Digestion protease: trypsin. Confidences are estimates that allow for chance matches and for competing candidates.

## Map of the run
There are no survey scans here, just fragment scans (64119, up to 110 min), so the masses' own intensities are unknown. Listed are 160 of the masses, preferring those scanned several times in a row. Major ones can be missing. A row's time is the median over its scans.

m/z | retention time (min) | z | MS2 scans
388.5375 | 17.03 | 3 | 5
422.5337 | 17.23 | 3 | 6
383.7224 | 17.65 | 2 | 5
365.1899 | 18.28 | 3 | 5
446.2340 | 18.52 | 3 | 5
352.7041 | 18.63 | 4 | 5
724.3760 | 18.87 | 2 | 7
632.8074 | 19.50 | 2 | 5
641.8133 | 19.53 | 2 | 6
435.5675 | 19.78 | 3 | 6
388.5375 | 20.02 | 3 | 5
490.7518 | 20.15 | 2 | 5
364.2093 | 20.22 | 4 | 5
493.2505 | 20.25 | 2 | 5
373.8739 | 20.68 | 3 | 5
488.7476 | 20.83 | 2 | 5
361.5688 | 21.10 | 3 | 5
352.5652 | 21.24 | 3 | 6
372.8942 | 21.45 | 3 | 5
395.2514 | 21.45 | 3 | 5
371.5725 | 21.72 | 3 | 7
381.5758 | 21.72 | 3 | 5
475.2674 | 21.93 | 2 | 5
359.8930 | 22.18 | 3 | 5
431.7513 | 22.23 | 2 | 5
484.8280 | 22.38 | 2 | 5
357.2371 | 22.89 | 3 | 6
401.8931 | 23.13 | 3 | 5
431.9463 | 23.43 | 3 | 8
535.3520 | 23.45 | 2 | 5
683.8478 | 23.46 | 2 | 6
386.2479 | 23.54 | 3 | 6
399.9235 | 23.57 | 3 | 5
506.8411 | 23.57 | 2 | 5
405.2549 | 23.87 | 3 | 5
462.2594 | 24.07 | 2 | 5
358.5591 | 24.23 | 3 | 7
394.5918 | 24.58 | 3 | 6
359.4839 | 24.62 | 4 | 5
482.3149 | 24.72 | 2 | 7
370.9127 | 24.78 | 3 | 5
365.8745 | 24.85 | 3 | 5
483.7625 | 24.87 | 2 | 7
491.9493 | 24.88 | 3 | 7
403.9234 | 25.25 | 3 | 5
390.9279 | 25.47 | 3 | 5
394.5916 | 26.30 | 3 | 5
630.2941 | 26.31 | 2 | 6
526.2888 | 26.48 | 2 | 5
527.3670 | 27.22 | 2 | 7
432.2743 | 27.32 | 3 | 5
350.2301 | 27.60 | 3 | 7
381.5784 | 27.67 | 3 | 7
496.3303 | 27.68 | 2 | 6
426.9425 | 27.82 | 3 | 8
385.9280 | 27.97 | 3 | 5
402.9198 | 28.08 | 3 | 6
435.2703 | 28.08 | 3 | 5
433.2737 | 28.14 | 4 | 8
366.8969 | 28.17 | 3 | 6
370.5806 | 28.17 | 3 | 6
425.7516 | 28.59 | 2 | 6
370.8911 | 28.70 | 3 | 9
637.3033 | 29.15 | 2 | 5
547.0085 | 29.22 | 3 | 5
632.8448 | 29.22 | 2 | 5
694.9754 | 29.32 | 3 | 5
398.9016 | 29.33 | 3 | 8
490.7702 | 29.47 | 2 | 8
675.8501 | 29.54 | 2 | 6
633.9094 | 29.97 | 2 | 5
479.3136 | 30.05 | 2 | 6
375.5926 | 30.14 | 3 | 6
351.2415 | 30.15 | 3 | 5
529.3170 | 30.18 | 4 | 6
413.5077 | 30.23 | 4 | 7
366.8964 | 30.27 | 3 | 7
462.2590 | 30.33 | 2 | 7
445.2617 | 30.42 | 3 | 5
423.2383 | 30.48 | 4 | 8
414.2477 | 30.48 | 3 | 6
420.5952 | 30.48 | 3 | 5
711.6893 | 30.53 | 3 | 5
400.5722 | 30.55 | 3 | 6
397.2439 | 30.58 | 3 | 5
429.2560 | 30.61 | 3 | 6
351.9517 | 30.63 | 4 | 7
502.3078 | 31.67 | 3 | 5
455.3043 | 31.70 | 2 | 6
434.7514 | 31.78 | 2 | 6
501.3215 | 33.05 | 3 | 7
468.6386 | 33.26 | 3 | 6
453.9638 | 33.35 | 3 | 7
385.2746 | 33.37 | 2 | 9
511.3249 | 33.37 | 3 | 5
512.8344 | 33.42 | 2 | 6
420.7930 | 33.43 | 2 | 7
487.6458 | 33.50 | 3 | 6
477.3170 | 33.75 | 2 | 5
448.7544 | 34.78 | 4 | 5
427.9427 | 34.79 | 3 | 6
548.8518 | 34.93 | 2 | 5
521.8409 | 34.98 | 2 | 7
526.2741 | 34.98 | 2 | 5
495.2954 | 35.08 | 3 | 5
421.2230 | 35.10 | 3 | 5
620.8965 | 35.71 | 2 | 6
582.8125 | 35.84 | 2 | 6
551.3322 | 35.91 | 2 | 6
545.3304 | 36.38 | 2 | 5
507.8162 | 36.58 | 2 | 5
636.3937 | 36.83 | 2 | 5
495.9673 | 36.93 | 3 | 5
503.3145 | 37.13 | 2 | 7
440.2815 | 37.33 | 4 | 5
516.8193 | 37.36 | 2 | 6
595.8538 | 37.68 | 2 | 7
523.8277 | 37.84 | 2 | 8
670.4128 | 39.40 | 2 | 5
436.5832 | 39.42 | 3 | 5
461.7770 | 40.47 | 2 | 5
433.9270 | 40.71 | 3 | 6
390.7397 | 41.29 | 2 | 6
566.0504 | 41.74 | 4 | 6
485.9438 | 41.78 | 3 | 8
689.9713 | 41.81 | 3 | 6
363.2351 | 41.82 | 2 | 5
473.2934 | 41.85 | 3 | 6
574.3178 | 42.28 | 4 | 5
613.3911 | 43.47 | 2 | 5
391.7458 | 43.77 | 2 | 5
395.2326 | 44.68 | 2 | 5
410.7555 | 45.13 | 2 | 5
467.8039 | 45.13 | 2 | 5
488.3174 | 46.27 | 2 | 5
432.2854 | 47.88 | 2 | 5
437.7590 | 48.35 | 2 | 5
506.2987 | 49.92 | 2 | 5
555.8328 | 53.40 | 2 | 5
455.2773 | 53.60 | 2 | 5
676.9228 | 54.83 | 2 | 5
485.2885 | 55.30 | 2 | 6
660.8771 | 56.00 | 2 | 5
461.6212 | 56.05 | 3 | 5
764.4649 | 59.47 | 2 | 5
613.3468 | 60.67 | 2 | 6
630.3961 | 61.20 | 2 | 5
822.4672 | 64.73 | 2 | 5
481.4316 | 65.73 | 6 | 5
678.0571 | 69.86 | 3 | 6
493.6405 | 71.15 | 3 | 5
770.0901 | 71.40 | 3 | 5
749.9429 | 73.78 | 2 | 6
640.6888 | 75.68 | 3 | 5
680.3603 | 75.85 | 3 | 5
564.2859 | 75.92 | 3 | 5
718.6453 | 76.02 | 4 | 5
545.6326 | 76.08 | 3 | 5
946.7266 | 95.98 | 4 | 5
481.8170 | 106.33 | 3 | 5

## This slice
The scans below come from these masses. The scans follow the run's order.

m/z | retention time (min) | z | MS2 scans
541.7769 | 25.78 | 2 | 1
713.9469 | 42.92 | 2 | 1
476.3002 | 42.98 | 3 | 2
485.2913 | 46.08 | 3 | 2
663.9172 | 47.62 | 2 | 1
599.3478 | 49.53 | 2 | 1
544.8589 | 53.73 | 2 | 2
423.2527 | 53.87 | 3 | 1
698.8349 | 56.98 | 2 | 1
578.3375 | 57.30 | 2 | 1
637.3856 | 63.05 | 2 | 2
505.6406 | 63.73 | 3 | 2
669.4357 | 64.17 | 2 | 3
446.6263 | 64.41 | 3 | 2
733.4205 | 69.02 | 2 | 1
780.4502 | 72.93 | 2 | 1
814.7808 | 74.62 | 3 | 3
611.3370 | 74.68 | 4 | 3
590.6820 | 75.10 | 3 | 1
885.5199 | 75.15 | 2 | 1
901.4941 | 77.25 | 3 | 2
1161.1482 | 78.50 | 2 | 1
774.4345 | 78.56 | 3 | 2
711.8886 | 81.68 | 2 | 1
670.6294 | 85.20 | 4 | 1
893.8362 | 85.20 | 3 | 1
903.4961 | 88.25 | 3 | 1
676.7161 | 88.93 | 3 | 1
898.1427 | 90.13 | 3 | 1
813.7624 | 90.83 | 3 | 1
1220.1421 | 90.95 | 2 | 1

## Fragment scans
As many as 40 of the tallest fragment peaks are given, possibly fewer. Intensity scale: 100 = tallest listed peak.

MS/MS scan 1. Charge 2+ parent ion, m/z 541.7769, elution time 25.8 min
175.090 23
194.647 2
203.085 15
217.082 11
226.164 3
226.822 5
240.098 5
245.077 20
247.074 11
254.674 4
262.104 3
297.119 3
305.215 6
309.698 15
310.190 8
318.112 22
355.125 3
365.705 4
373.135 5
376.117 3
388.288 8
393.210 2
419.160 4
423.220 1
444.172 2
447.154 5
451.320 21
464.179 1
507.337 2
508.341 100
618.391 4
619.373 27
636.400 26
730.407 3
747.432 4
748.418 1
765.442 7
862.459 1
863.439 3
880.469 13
Fragment assignments: 451.320 = y1 +K(+304.21), 508.341 = y2 +G, 636.400 = y3 +Q, 765.442 = y4 +E, 880.469 = y5 +D, 203.085 = b2 +AM, 318.112 = b3 +D, 447.154 = b4 +E, 618.391 = y3-H2O, 619.373 = y3-NH3, 747.432 = y4-H2O, 748.418 = y4-NH3, 862.459 = y5-H2O, 863.439 = y5-NH3, 175.090 = a2, 419.160 = a4, 217.082 = DE-CO internal, 245.077 = DE internal, 247.074 = MD internal, 355.125 = DEQ-H2O internal, 373.135 = DEQ internal, 376.117 = MDE internal, 305.215 = tag ion
Proposed sequence: AMDEQGK(+304.21)
P(correct): 99%

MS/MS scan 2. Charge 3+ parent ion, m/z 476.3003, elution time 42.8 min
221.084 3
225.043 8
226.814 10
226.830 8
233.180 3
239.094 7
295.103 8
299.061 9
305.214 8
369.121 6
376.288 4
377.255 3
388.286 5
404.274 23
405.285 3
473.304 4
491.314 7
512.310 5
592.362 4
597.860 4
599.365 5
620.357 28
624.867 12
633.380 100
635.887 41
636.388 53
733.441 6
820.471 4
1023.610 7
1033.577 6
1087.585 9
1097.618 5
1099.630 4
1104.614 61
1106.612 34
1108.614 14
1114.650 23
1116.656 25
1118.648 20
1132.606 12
Fragment assignments: 404.274 = y4²⁺, 1023.610 = y6 +SE, 512.310 = y6²⁺, 491.314 = b2 +(+304.21)-VS, 620.357 = b3 +E, 733.441 = b4 +I, 820.471 = b5 +S, 473.304 = b2-H2O, 376.288 = a1, 592.362 = a3, 305.214 = tag ion
Proposed sequence: (+304.21)-VSEISK(+304.21)R
P(correct): 99%

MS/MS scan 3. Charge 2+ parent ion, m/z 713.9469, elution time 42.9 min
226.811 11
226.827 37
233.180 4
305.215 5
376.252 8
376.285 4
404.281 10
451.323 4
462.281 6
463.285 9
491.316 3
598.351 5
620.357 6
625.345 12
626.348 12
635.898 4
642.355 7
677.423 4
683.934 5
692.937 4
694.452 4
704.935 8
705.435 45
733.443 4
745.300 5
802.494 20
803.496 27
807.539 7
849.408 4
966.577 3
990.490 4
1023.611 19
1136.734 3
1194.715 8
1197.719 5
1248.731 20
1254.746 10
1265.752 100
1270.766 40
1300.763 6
Same neutral mass as scan 2, at another charge and at about the same time. Shared peaks include that scan's b2, b3, b4 and y6.
Fragment assignments: 694.452 = y3 +SK(+304.21)R, 807.539 = y4 +I, 1023.611 = y6 +SE, 404.281 = b1 +(+304.21)-V, 491.316 = b2 +S, 620.357 = b3 +E, 733.443 = b4 +I, 677.423 = y3-NH3, 376.285 = a1, 704.935 = prec-H2O²⁺, 705.435 = prec-NH3²⁺, 305.215 = tag ion
Proposed sequence: (+304.21)-VSEISK(+304.21)R
P(correct): 90%

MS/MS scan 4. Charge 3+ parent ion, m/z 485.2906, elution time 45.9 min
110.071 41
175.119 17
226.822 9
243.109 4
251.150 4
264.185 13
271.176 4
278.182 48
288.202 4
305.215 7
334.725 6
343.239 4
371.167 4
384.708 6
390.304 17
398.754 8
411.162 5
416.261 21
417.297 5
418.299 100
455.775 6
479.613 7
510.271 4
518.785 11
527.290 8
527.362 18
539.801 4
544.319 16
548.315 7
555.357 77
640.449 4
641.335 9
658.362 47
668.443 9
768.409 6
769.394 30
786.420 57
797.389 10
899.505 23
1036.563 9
Fragment assignments: 175.119 = y1 +R, 288.202 = y2 +L, 416.261 = y4 +GA, 544.319 = y5 +Q, 658.362 = y6 +N, 786.420 = y7 +Q, 899.505 = y8 +I, 1036.563 = y9 +H, 518.785 = y9²⁺, 418.299 = b1 +(+304.21)-L, 555.357 = b2 +H, 278.182 = b2²⁺, 668.443 = b3 +I, 334.725 = b3²⁺, 398.754 = b4²⁺ +Q, 455.775 = b5²⁺ +N, 548.315 = b7²⁺ +QG, 271.176 = y2-NH3, 527.290 = y5-NH3, 641.335 = y6-NH3, 769.394 = y7-NH3, 510.271 = y9-NH3²⁺, 539.801 = b7-NH3²⁺, 390.304 = a1, 527.362 = a2, 640.449 = a3, 479.613 = prec-NH3³⁺, 243.109 = QN internal, 251.150 = HI internal, 371.167 = QNQ internal, 110.071 = Imm-H, 305.215 = tag ion
Proposed sequence: (+304.21)-LHIQNQGALR
P(correct): 99%

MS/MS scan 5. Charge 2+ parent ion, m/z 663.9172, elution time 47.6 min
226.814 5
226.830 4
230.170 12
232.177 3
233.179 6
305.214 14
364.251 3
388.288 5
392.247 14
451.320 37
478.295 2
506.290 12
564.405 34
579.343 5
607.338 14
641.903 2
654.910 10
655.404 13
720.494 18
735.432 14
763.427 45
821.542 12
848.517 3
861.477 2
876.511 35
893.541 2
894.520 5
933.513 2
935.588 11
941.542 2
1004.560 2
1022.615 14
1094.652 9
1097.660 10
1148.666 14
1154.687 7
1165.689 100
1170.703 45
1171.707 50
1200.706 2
Fragment assignments: 451.320 = y1 +K(+304.21), 564.405 = y2 +L, 720.494 = y4 +GV, 821.542 = y5 +T, 935.588 = y6 +N, 392.247 = b1 +(+304.21)-S, 506.290 = b2 +N, 607.338 = b3 +T, 763.427 = b5 +GV, 876.511 = b6 +L, 364.251 = a1, 478.295 = a2, 579.343 = a3, 735.432 = a5, 848.517 = a6, 654.910 = prec-H2O²⁺, 655.404 = prec-NH3²⁺, 305.214 = tag ion
Proposed sequence: (+304.21)-SNTGVLK(+304.21)
P(correct): 95%

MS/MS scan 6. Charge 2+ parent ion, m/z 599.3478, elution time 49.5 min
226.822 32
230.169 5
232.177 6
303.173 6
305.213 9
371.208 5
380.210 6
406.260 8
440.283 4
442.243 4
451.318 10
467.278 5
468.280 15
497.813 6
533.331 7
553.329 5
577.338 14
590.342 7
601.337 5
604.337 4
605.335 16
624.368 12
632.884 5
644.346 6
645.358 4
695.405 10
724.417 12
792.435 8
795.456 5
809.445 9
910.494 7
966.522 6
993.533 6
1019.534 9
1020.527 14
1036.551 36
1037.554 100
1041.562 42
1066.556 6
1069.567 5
Fragment assignments: 792.435 = y7, 406.260 = b1 +(+304.21)-T, 553.329 = b2 +F, 624.368 = b3 +A, 695.405 = b4 +A, 809.445 = b5 +N, 910.494 = b6 +T, 590.342 = prec-H2O²⁺, 305.213 = tag ion
Proposed sequence: (+304.21)-TFAANTIR
P(correct): 90%

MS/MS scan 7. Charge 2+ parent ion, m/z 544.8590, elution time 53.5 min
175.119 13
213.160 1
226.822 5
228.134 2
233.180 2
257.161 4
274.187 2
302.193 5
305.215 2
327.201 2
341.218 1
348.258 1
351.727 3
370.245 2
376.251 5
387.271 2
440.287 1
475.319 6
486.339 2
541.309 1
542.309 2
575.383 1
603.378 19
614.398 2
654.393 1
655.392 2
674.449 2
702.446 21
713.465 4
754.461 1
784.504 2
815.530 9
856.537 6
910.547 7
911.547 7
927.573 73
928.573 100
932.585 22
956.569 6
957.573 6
Fragment assignments: 175.119 = y1 +R, 274.187 = y2 +V, 387.271 = y3 +I, 486.339 = y4 +V, 614.398 = y5 +Q, 713.465 = y6 +V, 376.251 = b1 +(+304.21)-A, 475.319 = b2 +V, 603.378 = b3 +Q, 702.446 = b4 +V, 815.530 = b5 +I, 257.161 = y2-NH3, 370.245 = y3-NH3, 348.258 = a1, 575.383 = a3, 674.449 = a4, 327.201 = VQV internal, 341.218 = QVI internal, 440.287 = VQVI internal, 305.215 = tag ion
Proposed sequence: (+304.21)-AVQVIVR
P(correct): 99%

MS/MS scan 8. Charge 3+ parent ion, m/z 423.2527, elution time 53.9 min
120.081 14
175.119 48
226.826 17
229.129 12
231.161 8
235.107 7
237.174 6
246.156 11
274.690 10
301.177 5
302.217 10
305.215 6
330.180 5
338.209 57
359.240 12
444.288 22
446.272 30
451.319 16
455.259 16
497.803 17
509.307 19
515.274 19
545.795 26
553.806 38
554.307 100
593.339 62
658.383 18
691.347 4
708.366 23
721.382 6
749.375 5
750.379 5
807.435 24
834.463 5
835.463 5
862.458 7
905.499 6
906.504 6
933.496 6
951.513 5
Fragment assignments: 175.119 = y1 +R, 246.156 = y2 +A, 359.240 = y3 +L, 446.272 = y4 +S, 593.339 = y5 +F, 708.366 = y6 +D, 807.435 = y7 +V, 231.161 = b1²⁺ +(+304.21)-R, 338.209 = b3²⁺ +VD, 455.259 = b5²⁺ +FS, 229.129 = y2-NH3, 691.347 = y6-NH3, 658.383 = b3-NH3, 235.107 = FS internal, 120.081 = Imm-F, 305.215 = tag ion
Proposed sequence: (+304.21)-RVDFSLAR
P(correct): 99%

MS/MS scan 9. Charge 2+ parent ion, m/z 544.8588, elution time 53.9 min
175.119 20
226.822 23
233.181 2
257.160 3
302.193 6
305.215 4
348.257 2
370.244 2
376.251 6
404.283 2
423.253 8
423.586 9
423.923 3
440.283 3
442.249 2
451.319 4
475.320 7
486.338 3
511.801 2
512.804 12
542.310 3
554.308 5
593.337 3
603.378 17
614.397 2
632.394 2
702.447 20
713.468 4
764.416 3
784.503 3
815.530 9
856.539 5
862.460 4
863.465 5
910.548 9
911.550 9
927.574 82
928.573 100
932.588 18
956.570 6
The same precursor as scan 7 and at about the same time. Shared peaks include that scan's b2, b3, b4, b5, y1, y4, y5 and y6.
Fragment assignments: 175.119 = y1 +R, 486.338 = y4 +VIV, 614.397 = y5 +Q, 713.468 = y6 +V, 376.251 = b1 +(+304.21)-A, 475.320 = b2 +V, 603.378 = b3 +Q, 702.447 = b4 +V, 815.530 = b5 +I, 257.160 = y2-NH3, 370.244 = y3-NH3, 348.257 = a1, 440.283 = VQVI internal, 305.215 = tag ion
Proposed sequence: (+304.21)-AVQVIVR
P(correct): 99%

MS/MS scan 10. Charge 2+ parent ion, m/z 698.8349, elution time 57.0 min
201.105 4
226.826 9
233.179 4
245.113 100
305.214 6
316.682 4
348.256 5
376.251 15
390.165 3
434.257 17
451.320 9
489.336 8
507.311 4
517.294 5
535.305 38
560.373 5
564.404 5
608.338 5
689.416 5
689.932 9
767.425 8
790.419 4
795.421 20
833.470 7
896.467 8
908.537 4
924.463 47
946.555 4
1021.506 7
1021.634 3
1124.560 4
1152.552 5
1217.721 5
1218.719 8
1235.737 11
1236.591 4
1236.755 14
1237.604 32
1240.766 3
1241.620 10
Fragment assignments: 245.113 = y2 +PE, 434.257 = b1 +(+304.21)-E, 535.305 = b2 +T, 795.421 = b4 +PY, 924.463 = b5 +E, 1021.506 = b6 +P, 1152.552 = b7 +M, 517.294 = b2-H2O, 507.311 = a2, 767.425 = a4, 896.467 = a5, 1124.560 = a7, 390.165 = PYE internal, 305.214 = tag ion
Proposed sequence: (+304.21)-ETPYEPMPE
P(correct): 99%

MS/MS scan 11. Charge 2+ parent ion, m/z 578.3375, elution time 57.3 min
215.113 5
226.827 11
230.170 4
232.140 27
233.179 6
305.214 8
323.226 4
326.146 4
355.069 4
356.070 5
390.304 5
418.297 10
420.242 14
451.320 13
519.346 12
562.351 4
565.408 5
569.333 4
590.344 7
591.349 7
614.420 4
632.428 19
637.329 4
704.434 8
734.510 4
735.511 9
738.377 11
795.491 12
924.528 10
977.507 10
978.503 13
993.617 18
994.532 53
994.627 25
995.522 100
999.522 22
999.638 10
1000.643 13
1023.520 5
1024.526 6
Fragment assignments: 232.140 = y2 +GR, 637.329 = y5 +LYE, 738.377 = y6 +T, 418.297 = b1 +(+304.21)-I, 519.346 = b2 +T, 632.428 = b3 +L, 795.491 = b4 +Y, 924.528 = b5 +E, 215.113 = y2-NH3, 614.420 = b3-H2O, 390.304 = a1, 569.333 = prec-H2O²⁺, 305.214 = tag ion
Proposed sequence: (+304.21)-ITLYEGR
P(correct): 99%

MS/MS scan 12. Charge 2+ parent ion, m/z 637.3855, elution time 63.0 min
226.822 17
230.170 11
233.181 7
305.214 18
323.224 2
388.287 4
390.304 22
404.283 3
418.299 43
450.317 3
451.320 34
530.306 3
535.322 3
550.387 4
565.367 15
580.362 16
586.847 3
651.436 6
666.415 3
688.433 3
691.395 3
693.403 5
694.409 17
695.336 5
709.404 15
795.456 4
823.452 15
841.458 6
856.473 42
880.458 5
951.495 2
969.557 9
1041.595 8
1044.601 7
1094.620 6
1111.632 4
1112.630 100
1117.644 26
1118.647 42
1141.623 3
Fragment assignments: no assignments
Proposed sequence: none found

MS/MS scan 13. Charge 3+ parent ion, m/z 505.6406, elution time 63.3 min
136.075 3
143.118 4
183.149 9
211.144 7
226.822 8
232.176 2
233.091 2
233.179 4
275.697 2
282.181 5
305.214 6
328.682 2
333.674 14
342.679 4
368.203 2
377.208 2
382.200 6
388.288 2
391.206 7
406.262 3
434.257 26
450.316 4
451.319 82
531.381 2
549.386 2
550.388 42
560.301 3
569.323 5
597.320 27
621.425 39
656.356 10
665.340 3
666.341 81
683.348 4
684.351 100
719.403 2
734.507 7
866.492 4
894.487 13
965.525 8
Fragment assignments: 451.319 = y1 +K(+304.21), 550.388 = y2 +V, 275.697 = y2²⁺, 621.425 = y3 +A, 734.507 = y4 +L, 434.257 = b1 +(+304.21)-E, 597.320 = b2 +Y, 684.351 = b3 +S, 894.487 = b5 +PL, 965.525 = b6 +A, 666.341 = b3-H2O, 406.262 = a1, 569.323 = a2, 656.356 = a3, 866.492 = a5, 183.149 = PL-CO internal, 211.144 = PL internal, 282.181 = PLA internal, 136.075 = Imm-Y, 305.214 = tag ion
Proposed sequence: (+304.21)-EYSPLAVK(+304.21)
P(correct): 99%

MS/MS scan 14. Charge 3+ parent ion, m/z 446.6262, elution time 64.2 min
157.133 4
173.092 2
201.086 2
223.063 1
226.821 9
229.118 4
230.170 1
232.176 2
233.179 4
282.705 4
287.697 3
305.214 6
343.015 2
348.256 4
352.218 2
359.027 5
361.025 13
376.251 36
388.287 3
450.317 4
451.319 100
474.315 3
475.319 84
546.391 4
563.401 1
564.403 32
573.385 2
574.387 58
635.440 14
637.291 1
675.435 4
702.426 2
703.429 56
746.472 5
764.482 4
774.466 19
Fragment assignments: 451.319 = y1 +K(+304.21), 564.403 = y2 +L, 282.705 = y2²⁺, 635.440 = y3 +A, 764.482 = y4 +E, 376.251 = b1 +(+304.21)-A, 475.319 = b2 +V, 574.387 = b3 +V, 703.429 = b4 +E, 774.466 = b5 +A, 746.472 = y4-H2O, 348.256 = a1, 546.391 = a3, 675.435 = a4, 173.092 = EA-CO internal, 201.086 = EA internal, 229.118 = VE internal, 305.214 = tag ion
Proposed sequence: (+304.21)-AVVEALK(+304.21)
P(correct): 99%

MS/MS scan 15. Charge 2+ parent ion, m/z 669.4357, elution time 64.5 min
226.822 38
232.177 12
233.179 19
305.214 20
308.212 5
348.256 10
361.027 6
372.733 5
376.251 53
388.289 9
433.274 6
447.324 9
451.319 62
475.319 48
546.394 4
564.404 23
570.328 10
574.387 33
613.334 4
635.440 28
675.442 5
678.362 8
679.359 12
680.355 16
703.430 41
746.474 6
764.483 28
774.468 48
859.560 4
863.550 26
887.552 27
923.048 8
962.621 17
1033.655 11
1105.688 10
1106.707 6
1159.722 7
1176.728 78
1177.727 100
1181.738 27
The same neutral mass as scan 14, in a different charge state and at about the same time. The peaks in common include scan 14's b2, b3, b4, b5, y1, y2, y3 and y4.
Fragment assignments: 451.319 = y1 +K(+304.21), 564.404 = y2 +L, 635.440 = y3 +A, 764.483 = y4 +E, 863.550 = y5 +V, 962.621 = y6 +V, 376.251 = b1 +(+304.21)-A, 475.319 = b2 +V, 574.387 = b3 +V, 703.430 = b4 +E, 774.468 = b5 +A, 887.552 = b6 +L, 746.474 = y4-H2O, 348.256 = a1, 447.324 = a2, 546.394 = a3, 859.560 = a6, 305.214 = tag ion
Proposed sequence: (+304.21)-AVVEALK(+304.21)
P(correct): 99%

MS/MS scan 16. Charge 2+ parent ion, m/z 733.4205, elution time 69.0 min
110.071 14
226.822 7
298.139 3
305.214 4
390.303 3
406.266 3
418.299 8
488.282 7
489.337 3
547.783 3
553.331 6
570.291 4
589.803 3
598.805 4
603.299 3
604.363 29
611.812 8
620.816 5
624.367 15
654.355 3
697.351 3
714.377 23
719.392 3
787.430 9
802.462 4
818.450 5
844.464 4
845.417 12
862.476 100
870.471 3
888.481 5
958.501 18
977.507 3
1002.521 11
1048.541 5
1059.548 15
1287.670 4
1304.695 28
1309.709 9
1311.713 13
Fragment assignments: 862.476 = y7, 977.507 = y8 +D, 1048.541 = y9 +A, 418.299 = b1 +(+304.21)-L, 489.337 = b2 +A, 604.363 = b3 +D, 802.462 = b5 +PT, 844.464 = y7-H2O, 390.303 = a1, 305.214 = tag ion
Proposed sequence: (+304.21)-LADPTFQLTR
P(correct): 65%

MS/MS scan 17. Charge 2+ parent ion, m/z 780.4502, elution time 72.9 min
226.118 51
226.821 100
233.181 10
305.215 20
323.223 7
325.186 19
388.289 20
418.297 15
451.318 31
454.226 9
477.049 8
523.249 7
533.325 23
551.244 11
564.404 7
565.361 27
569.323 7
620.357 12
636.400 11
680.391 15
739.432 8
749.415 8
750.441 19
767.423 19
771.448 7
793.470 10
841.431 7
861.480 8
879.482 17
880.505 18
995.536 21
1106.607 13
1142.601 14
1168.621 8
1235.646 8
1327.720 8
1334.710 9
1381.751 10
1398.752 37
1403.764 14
Fragment assignments: 451.318 = y1 +K(+304.21), 565.361 = y2 +N, 680.391 = y3 +D, 793.470 = y4 +I, 1142.601 = y7 +DSF, 418.297 = b1 +(+304.21)-I, 533.325 = b2 +D, 620.357 = b3 +S, 767.423 = b4 +F, 880.505 = b5 +I, 995.536 = b6 +D, 749.415 = b4-H2O, 739.432 = a4, 771.448 = prec-H2O²⁺, 305.215 = tag ion
Proposed sequence: (+304.21)-IDSFIDNK(+304.21)
P(correct): 99%

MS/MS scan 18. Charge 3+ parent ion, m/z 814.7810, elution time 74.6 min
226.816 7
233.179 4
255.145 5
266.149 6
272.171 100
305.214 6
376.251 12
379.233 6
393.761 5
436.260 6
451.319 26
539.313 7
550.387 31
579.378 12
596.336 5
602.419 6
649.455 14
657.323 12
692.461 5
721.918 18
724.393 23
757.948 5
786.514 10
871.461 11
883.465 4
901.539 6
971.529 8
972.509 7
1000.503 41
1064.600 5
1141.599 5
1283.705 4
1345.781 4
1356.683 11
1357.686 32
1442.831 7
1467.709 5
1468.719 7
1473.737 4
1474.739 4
Fragment assignments: 451.319 = y1 +K(+304.21), 550.387 = y2 +V, 649.455 = y3 +V, 786.514 = y4 +H, 393.761 = y4²⁺, 901.539 = y5 +D, 1064.600 = y6 +Y, 1345.781 = y9 +PAL, 1442.831 = y10 +P, 721.918 = y10²⁺, 376.251 = b1 +(+304.21)-A, 539.313 = b2 +Y, 596.336 = b3 +G, 724.393 = b4 +Q, 871.461 = b5 +F, 1000.503 = b6 +E, 972.509 = a6, 266.149 = PPA internal, 379.233 = PPAL internal, 657.323 = PPALYD internal, 305.214 = tag ion
Proposed sequence: (+304.21)-AYGQFEPPALYDHVVK(+304.21)
P(correct): 99%

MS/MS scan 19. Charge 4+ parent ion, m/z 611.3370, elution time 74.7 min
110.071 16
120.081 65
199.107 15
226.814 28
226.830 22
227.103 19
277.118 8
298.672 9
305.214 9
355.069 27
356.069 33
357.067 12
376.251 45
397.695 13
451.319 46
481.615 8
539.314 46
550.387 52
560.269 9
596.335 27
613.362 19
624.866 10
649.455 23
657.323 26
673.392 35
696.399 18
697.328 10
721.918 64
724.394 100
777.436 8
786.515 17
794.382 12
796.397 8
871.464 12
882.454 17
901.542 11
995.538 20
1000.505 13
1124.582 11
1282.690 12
The same neutral mass as scan 18, in a different charge state and at about the same time. Shared peaks include that scan's b5, b6, y1, y2, y3, y4, y5 and y10²⁺.
Fragment assignments: 451.319 = y1 +K(+304.21), 550.387 = y2 +V, 649.455 = y3 +V, 786.515 = y4 +H, 901.542 = y5 +D, 624.866 = y8²⁺ +ALY, 673.392 = y9²⁺ +P, 721.918 = y10²⁺ +P, 481.615 = y10³⁺, 376.251 = b1 +(+304.21)-A, 539.314 = b2 +Y, 596.335 = b3 +G, 724.394 = b4 +Q, 871.464 = b5 +F, 1000.505 = b6 +E, 777.436 = y11-H2O²⁺, 696.399 = a4, 199.107 = EP-CO internal, 227.103 = EP internal, 277.118 = FE internal, 560.269 = PALYD internal, 657.323 = PPALYD internal, 697.328 = PALYDH internal, 110.071 = Imm-H, 120.081 = Imm-F, 305.214 = tag ion
Proposed sequence: (+304.21)-AYGQFEPPALYDHVVK(+304.21)
P(correct): 99%

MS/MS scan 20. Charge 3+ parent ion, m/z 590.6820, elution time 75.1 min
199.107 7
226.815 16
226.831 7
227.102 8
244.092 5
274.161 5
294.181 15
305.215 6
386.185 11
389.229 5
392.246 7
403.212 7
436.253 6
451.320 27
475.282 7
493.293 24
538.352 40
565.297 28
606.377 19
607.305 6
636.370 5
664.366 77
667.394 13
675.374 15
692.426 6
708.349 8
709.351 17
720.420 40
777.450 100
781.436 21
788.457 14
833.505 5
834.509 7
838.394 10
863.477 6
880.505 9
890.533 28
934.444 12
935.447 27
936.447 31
Fragment assignments: 451.320 = y1 +K(+304.21), 538.352 = y2 +S, 667.394 = y3 +E, 781.436 = y4 +N, 880.505 = y5 +V, 436.253 = b1 +(+304.21)-M, 565.297 = b2 +E, 664.366 = b3 +V, 777.450 = b4 +L, 890.533 = b5 +I, 863.477 = y5-NH3, 636.370 = a3, 244.092 = NE internal, 305.215 = tag ion
Proposed sequence: (+304.21)-MEVLIVNESK(+304.21)
P(correct): 99%
Probable second peptide in the scan: (+304.21)-STLNLPETGFPMR (3+, m/z 589.65): 403.212 = y3, 493.293 = b2, 606.377 = b3, 607.305 = y5, 708.349 = y6, 720.420 = b4, 833.505 = b5, 934.444 = y8

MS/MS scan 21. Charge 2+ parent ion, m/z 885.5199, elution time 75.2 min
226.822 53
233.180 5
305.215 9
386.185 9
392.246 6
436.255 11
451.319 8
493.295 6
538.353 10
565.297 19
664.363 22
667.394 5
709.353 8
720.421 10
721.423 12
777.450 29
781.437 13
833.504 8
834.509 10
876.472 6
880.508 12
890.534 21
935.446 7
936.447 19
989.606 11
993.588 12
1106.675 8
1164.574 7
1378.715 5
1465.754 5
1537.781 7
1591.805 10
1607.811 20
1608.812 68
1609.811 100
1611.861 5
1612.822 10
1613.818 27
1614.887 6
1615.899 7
The same neutral mass as scan 20, in a different charge state and at about the same time. The peaks in common include scan 20's b3, b4, b5, y1, y2, y3, y4 and y5.
Fragment assignments: 451.319 = y1 +K(+304.21), 538.353 = y2 +S, 667.394 = y3 +E, 781.437 = y4 +N, 880.508 = y5 +V, 993.588 = y6 +I, 1106.675 = y7 +L, 436.255 = b1 +(+304.21)-M, 565.297 = b2 +E, 664.363 = b3 +V, 777.450 = b4 +L, 890.534 = b5 +I, 989.606 = b6 +V, 305.215 = tag ion
Proposed sequence: (+304.21)-MEVLIVNESK(+304.21)
P(correct): 99%

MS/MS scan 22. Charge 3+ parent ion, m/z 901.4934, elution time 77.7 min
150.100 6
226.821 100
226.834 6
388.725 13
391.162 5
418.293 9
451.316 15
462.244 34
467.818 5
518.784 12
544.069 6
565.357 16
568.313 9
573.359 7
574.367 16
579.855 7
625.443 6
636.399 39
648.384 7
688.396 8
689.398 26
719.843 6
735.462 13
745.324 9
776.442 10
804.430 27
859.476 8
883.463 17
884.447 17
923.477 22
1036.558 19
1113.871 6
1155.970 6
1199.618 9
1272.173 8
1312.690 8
Fragment assignments: 451.316 = y1 +K(+304.21), 565.357 = y2 +N, 636.399 = y3 +A, 735.462 = y4 +V, 418.293 = b1 +(+304.21)-L, 648.384 = b3 +TE, 776.442 = b4 +Q, 923.477 = b5 +M(+15.99), 1036.558 = b6 +I, 1199.618 = b7 +Y, 1312.690 = b8 +L, 859.476 = b5-CH4SO
Proposed sequence: (+304.21)-LTEQM(+15.99)IYLLDQNNAVANK(+304.21)
P(correct): 99%

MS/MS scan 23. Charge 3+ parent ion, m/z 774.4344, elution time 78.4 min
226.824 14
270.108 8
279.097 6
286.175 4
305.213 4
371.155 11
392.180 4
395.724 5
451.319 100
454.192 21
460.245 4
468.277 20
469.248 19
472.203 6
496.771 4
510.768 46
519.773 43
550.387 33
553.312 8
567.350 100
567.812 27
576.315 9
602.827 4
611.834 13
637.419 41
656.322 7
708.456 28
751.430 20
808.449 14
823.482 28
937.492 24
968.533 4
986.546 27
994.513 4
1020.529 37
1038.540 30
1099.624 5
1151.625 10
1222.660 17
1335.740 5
Fragment assignments: 451.319 = y1 +K(+304.21), 550.387 = y2 +V, 637.419 = y3 +S, 708.456 = y4 +A, 823.482 = y5 +D, 986.546 = y6 +Y, 1099.624 = y7 +I, 468.277 = b1 +(+304.21)-Y, 567.350 = b2 +V, 751.430 = b4 +PS, 808.449 = b5 +G, 937.492 = b6 +E, 1038.540 = b7 +T, 1151.625 = b8 +L, 1222.660 = b9 +A, 1335.740 = b10 +I, 968.533 = y6-H2O, 1020.529 = b7-H2O, 279.097 = YD internal, 286.175 = TLA internal, 371.155 = PSGE internal, 392.180 = IYD internal, 472.203 = PSGET internal, 305.213 = tag ion
Proposed sequence: (+304.21)-YVPSGETLAIYDASVK(+304.21)
P(correct): 99%

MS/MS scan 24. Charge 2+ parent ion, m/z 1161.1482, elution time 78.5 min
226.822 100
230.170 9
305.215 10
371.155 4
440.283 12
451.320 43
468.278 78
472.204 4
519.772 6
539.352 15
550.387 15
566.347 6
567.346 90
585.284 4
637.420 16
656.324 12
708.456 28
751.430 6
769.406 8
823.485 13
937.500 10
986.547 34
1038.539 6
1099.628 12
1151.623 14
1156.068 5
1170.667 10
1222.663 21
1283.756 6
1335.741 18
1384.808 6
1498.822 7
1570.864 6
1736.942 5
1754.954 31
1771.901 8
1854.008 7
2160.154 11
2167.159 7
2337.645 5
Same neutral mass as scan 23, in a different charge state and at about the same time. Recurring here: scan 23's b10, y1, y2, y3, y4, y5, y6 and y7.
Fragment assignments: 451.320 = y1 +K(+304.21), 550.387 = y2 +V, 637.420 = y3 +S, 708.456 = y4 +A, 823.485 = y5 +D, 986.547 = y6 +Y, 1099.628 = y7 +I, 1170.667 = y8 +A, 1283.756 = y9 +L, 1384.808 = y10 +T, 1570.864 = y12 +GE, 1754.954 = y14 +PS, 1854.008 = y15 +V, 468.278 = b1 +(+304.21)-Y, 567.346 = b2 +V, 751.430 = b4 +PS, 937.500 = b6 +GE, 1038.539 = b7 +T, 1151.623 = b8 +L, 1222.663 = b9 +A, 1335.741 = b10 +I, 1498.822 = b11 +Y, 1771.901 = b14 +DAS, 1736.942 = y14-H2O, 440.283 = a1, 539.352 = a2, 371.155 = PSGE internal, 472.204 = PSGET internal, 585.284 = PSGETL internal, 305.215 = tag ion
Proposed sequence: (+304.21)-YVPSGETLAIYDASVK(+304.21)
P(correct): 99%

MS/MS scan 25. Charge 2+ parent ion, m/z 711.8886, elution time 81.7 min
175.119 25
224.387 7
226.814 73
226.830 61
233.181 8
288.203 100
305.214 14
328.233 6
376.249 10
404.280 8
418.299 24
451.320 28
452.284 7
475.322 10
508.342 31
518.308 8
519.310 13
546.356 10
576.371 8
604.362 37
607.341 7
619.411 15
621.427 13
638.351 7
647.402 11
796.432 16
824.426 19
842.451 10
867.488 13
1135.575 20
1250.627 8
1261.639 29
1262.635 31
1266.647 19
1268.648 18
Fragment assignments: 175.119 = y1 +R, 288.203 = y2 +I, 842.451 = y7, 452.284 = b1 +(+304.21)-F, 638.351 = b3 +EG, 824.426 = b4 +W, 1135.575 = b7 +PVD, 796.432 = a4, 305.214 = tag ion
Proposed sequence: (+304.21)-FEGWPVDIR
P(correct): 99%

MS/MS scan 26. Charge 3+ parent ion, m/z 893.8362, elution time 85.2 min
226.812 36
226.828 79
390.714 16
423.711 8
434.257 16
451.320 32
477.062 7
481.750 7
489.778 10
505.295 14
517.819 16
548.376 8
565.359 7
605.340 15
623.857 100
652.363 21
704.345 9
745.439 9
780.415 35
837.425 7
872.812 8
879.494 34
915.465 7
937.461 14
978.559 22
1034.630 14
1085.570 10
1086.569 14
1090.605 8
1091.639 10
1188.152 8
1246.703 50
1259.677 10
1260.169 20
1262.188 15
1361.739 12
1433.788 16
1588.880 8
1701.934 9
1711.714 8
Fragment assignments: 1034.630 = y6, 517.819 = y6²⁺, 1246.703 = y8 +PD, 623.857 = y8²⁺, 1361.739 = y9 +D, 1588.880 = y11 +NL, 1701.934 = y12 +L, 434.257 = b1 +(+304.21)-E, 505.295 = b2 +A, 652.363 = b3 +F, 780.415 = b4 +Q, 879.494 = b5 +V, 978.559 = b6 +V, 1091.639 = b7 +L, 1433.788 = b10 +NLD
Proposed sequence: (+304.21)-EAFQVVLNLDPDNELAK(+304.21)R
P(correct): 99%

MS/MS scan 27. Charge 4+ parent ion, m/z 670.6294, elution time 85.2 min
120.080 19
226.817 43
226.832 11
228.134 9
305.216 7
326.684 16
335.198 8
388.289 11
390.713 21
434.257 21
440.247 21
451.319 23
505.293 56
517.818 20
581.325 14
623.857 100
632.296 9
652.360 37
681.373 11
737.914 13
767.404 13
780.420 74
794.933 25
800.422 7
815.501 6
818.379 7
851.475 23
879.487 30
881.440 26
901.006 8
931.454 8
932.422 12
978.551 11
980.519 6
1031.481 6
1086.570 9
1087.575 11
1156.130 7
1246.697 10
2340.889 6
The same neutral mass as scan 26, in a different charge state and at about the same time. The peaks in common include that scan's b2, b3, b4, b5, b6, y6²⁺, y8 and y8²⁺.
Fragment assignments: 517.818 = y6²⁺, 1246.697 = y8 +PD, 623.857 = y8²⁺, 681.373 = y9²⁺ +D, 737.914 = y10²⁺ +L, 794.933 = y11²⁺ +N, 851.475 = y12²⁺ +L, 901.006 = y13²⁺ +V, 434.257 = b1 +(+304.21)-E, 505.293 = b2 +A, 652.360 = b3 +F, 780.420 = b4 +Q, 879.487 = b5 +V, 978.551 = b6 +V, 228.134 = QV internal, 120.080 = Imm-F, 305.216 = tag ion
Proposed sequence: (+304.21)-EAFQVVLNLDPDNELAK(+304.21)R
P(correct): 99%

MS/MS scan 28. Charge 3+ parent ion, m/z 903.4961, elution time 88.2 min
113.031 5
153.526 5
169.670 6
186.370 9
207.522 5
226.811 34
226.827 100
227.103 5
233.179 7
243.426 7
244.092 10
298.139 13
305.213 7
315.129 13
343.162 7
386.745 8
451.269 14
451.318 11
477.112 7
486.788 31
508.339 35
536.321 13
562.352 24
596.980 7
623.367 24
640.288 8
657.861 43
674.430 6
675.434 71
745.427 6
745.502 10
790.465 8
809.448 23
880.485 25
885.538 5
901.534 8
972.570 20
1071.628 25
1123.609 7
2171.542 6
Fragment assignments: 451.318 = y1 +K(+304.21), 508.339 = y2 +G, 623.367 = y3 +D, 809.448 = y4 +W, 880.485 = y5 +A, 1123.609 = y8 +GSV, 562.352 = b3 +(+304.21)-TGV, 675.434 = b4 +L, 901.534 = b6 +PE, 972.570 = b7 +A, 1071.628 = b8 +V, 227.103 = PE internal, 244.092 = NE internal, 298.139 = PEA internal, 315.129 = NEA internal, 343.162 = VNE internal, 305.213 = tag ion
Proposed sequence: (+304.21)-TGVLPEAVNEALSGSVAWDGK(+304.21)
P(correct): 99%

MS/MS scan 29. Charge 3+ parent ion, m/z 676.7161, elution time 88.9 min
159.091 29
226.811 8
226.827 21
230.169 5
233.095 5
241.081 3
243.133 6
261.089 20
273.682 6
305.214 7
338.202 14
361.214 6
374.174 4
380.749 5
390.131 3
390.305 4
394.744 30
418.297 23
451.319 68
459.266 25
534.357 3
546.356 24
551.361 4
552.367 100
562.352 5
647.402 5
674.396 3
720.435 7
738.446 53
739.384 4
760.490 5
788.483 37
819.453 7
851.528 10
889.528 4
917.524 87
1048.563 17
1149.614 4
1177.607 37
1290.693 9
Fragment assignments: 451.319 = y1 +K(+304.21), 552.367 = y2 +T, 738.446 = y3 +W, 851.528 = y4 +L, 418.297 = b1 +(+304.21)-I, 546.356 = b2 +Q, 788.483 = b4 +EI, 917.524 = b5 +E, 1048.563 = b6 +M, 1177.607 = b7 +E, 1290.693 = b8 +L, 534.357 = y2-H2O, 720.435 = y3-H2O, 361.214 = y3-NH3²⁺, 390.305 = a1, 647.402 = a3, 760.490 = a4, 889.528 = a5, 1149.614 = a7, 233.095 = EM-CO internal, 243.133 = EI internal, 261.089 = EM internal, 374.174 = IEM internal, 390.131 = EME internal, 159.091 = Imm-W, 305.214 = tag ion
Proposed sequence: (+304.21)-IQEIEMELWTK(+304.21)
P(correct): 99%

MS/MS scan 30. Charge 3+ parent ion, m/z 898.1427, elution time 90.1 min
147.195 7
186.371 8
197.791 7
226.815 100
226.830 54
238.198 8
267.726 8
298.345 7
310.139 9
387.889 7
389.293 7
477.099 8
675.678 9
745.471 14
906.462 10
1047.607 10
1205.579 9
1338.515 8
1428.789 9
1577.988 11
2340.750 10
Fragment assignments: no assignments
Proposed sequence: unknown

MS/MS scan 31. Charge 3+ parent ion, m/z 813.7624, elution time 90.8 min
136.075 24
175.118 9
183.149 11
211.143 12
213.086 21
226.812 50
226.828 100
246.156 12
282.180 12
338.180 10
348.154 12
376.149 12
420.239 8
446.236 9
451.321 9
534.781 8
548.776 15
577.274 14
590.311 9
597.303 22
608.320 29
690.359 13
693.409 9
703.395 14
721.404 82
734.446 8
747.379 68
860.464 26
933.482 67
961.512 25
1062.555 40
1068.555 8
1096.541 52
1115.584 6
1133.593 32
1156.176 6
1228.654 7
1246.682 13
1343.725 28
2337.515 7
Fragment assignments: 175.118 = y1 +R, 246.156 = y2 +A, 446.236 = y4 +AE, 577.274 = y5 +M, 690.359 = y6 +L, 747.379 = y7 +G, 860.464 = y8 +L, 961.512 = y9 +T, 1062.555 = y10 +T, 1133.593 = y11 +A, 1246.682 = y12 +L, 1343.725 = y13 +P, 420.239 = b1 +(+304.21)-D, 608.320 = b3 +ST, 721.404 = b4 +L, 933.482 = b6 +PD, 1096.541 = b7 +Y, 1115.584 = y11-H2O, 1228.654 = y12-H2O, 590.311 = b3-H2O, 703.395 = b4-H2O, 693.409 = a4, 1068.555 = a7, 183.149 = LP-CO internal, 211.143 = LP internal, 213.086 = PD internal, 282.180 = PLA internal, 376.149 = PDY internal, 136.075 = Imm-Y
Proposed sequence: (+304.21)-DSTLPDYPLATTLGLMAEAR
P(correct): 99%

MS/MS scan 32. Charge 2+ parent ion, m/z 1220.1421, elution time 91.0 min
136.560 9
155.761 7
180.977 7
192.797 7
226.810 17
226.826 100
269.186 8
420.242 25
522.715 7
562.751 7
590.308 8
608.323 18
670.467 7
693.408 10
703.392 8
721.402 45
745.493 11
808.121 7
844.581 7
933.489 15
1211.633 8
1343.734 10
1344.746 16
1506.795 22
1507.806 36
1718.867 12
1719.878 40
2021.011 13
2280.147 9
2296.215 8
The same neutral mass as scan 31, at another charge and at about the same time. Shared peaks include that scan's b1, b3, b4, b6 and y13.
Fragment assignments: 1343.734 = y13, 1506.795 = y14 +Y, 1718.867 = y16 +PD, 420.242 = b1 +(+304.21)-D, 608.323 = b3 +ST, 721.402 = b4 +L, 933.489 = b6 +PD, 590.308 = b3-H2O, 703.392 = b4-H2O, 693.408 = a4, 1211.633 = prec-NH3²⁺, 1507.806 = y14 isotope
Proposed sequence: (+304.21)-DSTLPDYPLATTLGLMAEAR
P(correct): 90%

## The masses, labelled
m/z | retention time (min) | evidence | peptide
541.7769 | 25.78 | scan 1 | AMDEQGK(+304.21)
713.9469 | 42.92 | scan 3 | (+304.21)-VSEISK(+304.21)R
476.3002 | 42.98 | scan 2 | (+304.21)-VSEISK(+304.21)R
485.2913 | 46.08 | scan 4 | (+304.21)-LHIQNQGALR
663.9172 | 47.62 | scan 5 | (+304.21)-SNTGVLK(+304.21)
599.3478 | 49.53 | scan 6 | (+304.21)-TFAANTIR
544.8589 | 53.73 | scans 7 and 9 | (+304.21)-AVQVIVR
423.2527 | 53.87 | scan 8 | (+304.21)-RVDFSLAR
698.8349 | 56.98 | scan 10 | (+304.21)-ETPYEPMPE
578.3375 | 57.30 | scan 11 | (+304.21)-ITLYEGR
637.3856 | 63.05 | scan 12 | no label
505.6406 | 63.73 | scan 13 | (+304.21)-EYSPLAVK(+304.21)
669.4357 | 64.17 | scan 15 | (+304.21)-AVVEALK(+304.21)
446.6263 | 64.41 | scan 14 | (+304.21)-AVVEALK(+304.21)
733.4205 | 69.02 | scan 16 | (+304.21)-LADPTFQLTR (uncertain)
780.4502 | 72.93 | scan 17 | (+304.21)-IDSFIDNK(+304.21)
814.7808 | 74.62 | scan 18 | (+304.21)-AYGQFEPPALYDHVVK(+304.21)
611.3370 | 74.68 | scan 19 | (+304.21)-AYGQFEPPALYDHVVK(+304.21)
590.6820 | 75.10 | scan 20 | (+304.21)-MEVLIVNESK(+304.21)
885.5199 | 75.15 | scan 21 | (+304.21)-MEVLIVNESK(+304.21)
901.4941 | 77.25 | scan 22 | (+304.21)-LTEQM(+15.99)IYLLDQNNAVANK(+304.21)
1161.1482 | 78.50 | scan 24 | (+304.21)-YVPSGETLAIYDASVK(+304.21)
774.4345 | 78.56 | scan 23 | (+304.21)-YVPSGETLAIYDASVK(+304.21)
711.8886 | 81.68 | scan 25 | (+304.21)-FEGWPVDIR
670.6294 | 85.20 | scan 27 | (+304.21)-EAFQVVLNLDPDNELAK(+304.21)R
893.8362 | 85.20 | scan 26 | (+304.21)-EAFQVVLNLDPDNELAK(+304.21)R
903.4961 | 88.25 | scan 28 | (+304.21)-TGVLPEAVNEALSGSVAWDGK(+304.21)
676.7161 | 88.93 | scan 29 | (+304.21)-IQEIEMELWTK(+304.21)
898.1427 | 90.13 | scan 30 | no label
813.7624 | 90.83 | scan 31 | (+304.21)-DSTLPDYPLATTLGLMAEAR
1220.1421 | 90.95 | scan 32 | (+304.21)-DSTLPDYPLATTLGLMAEAR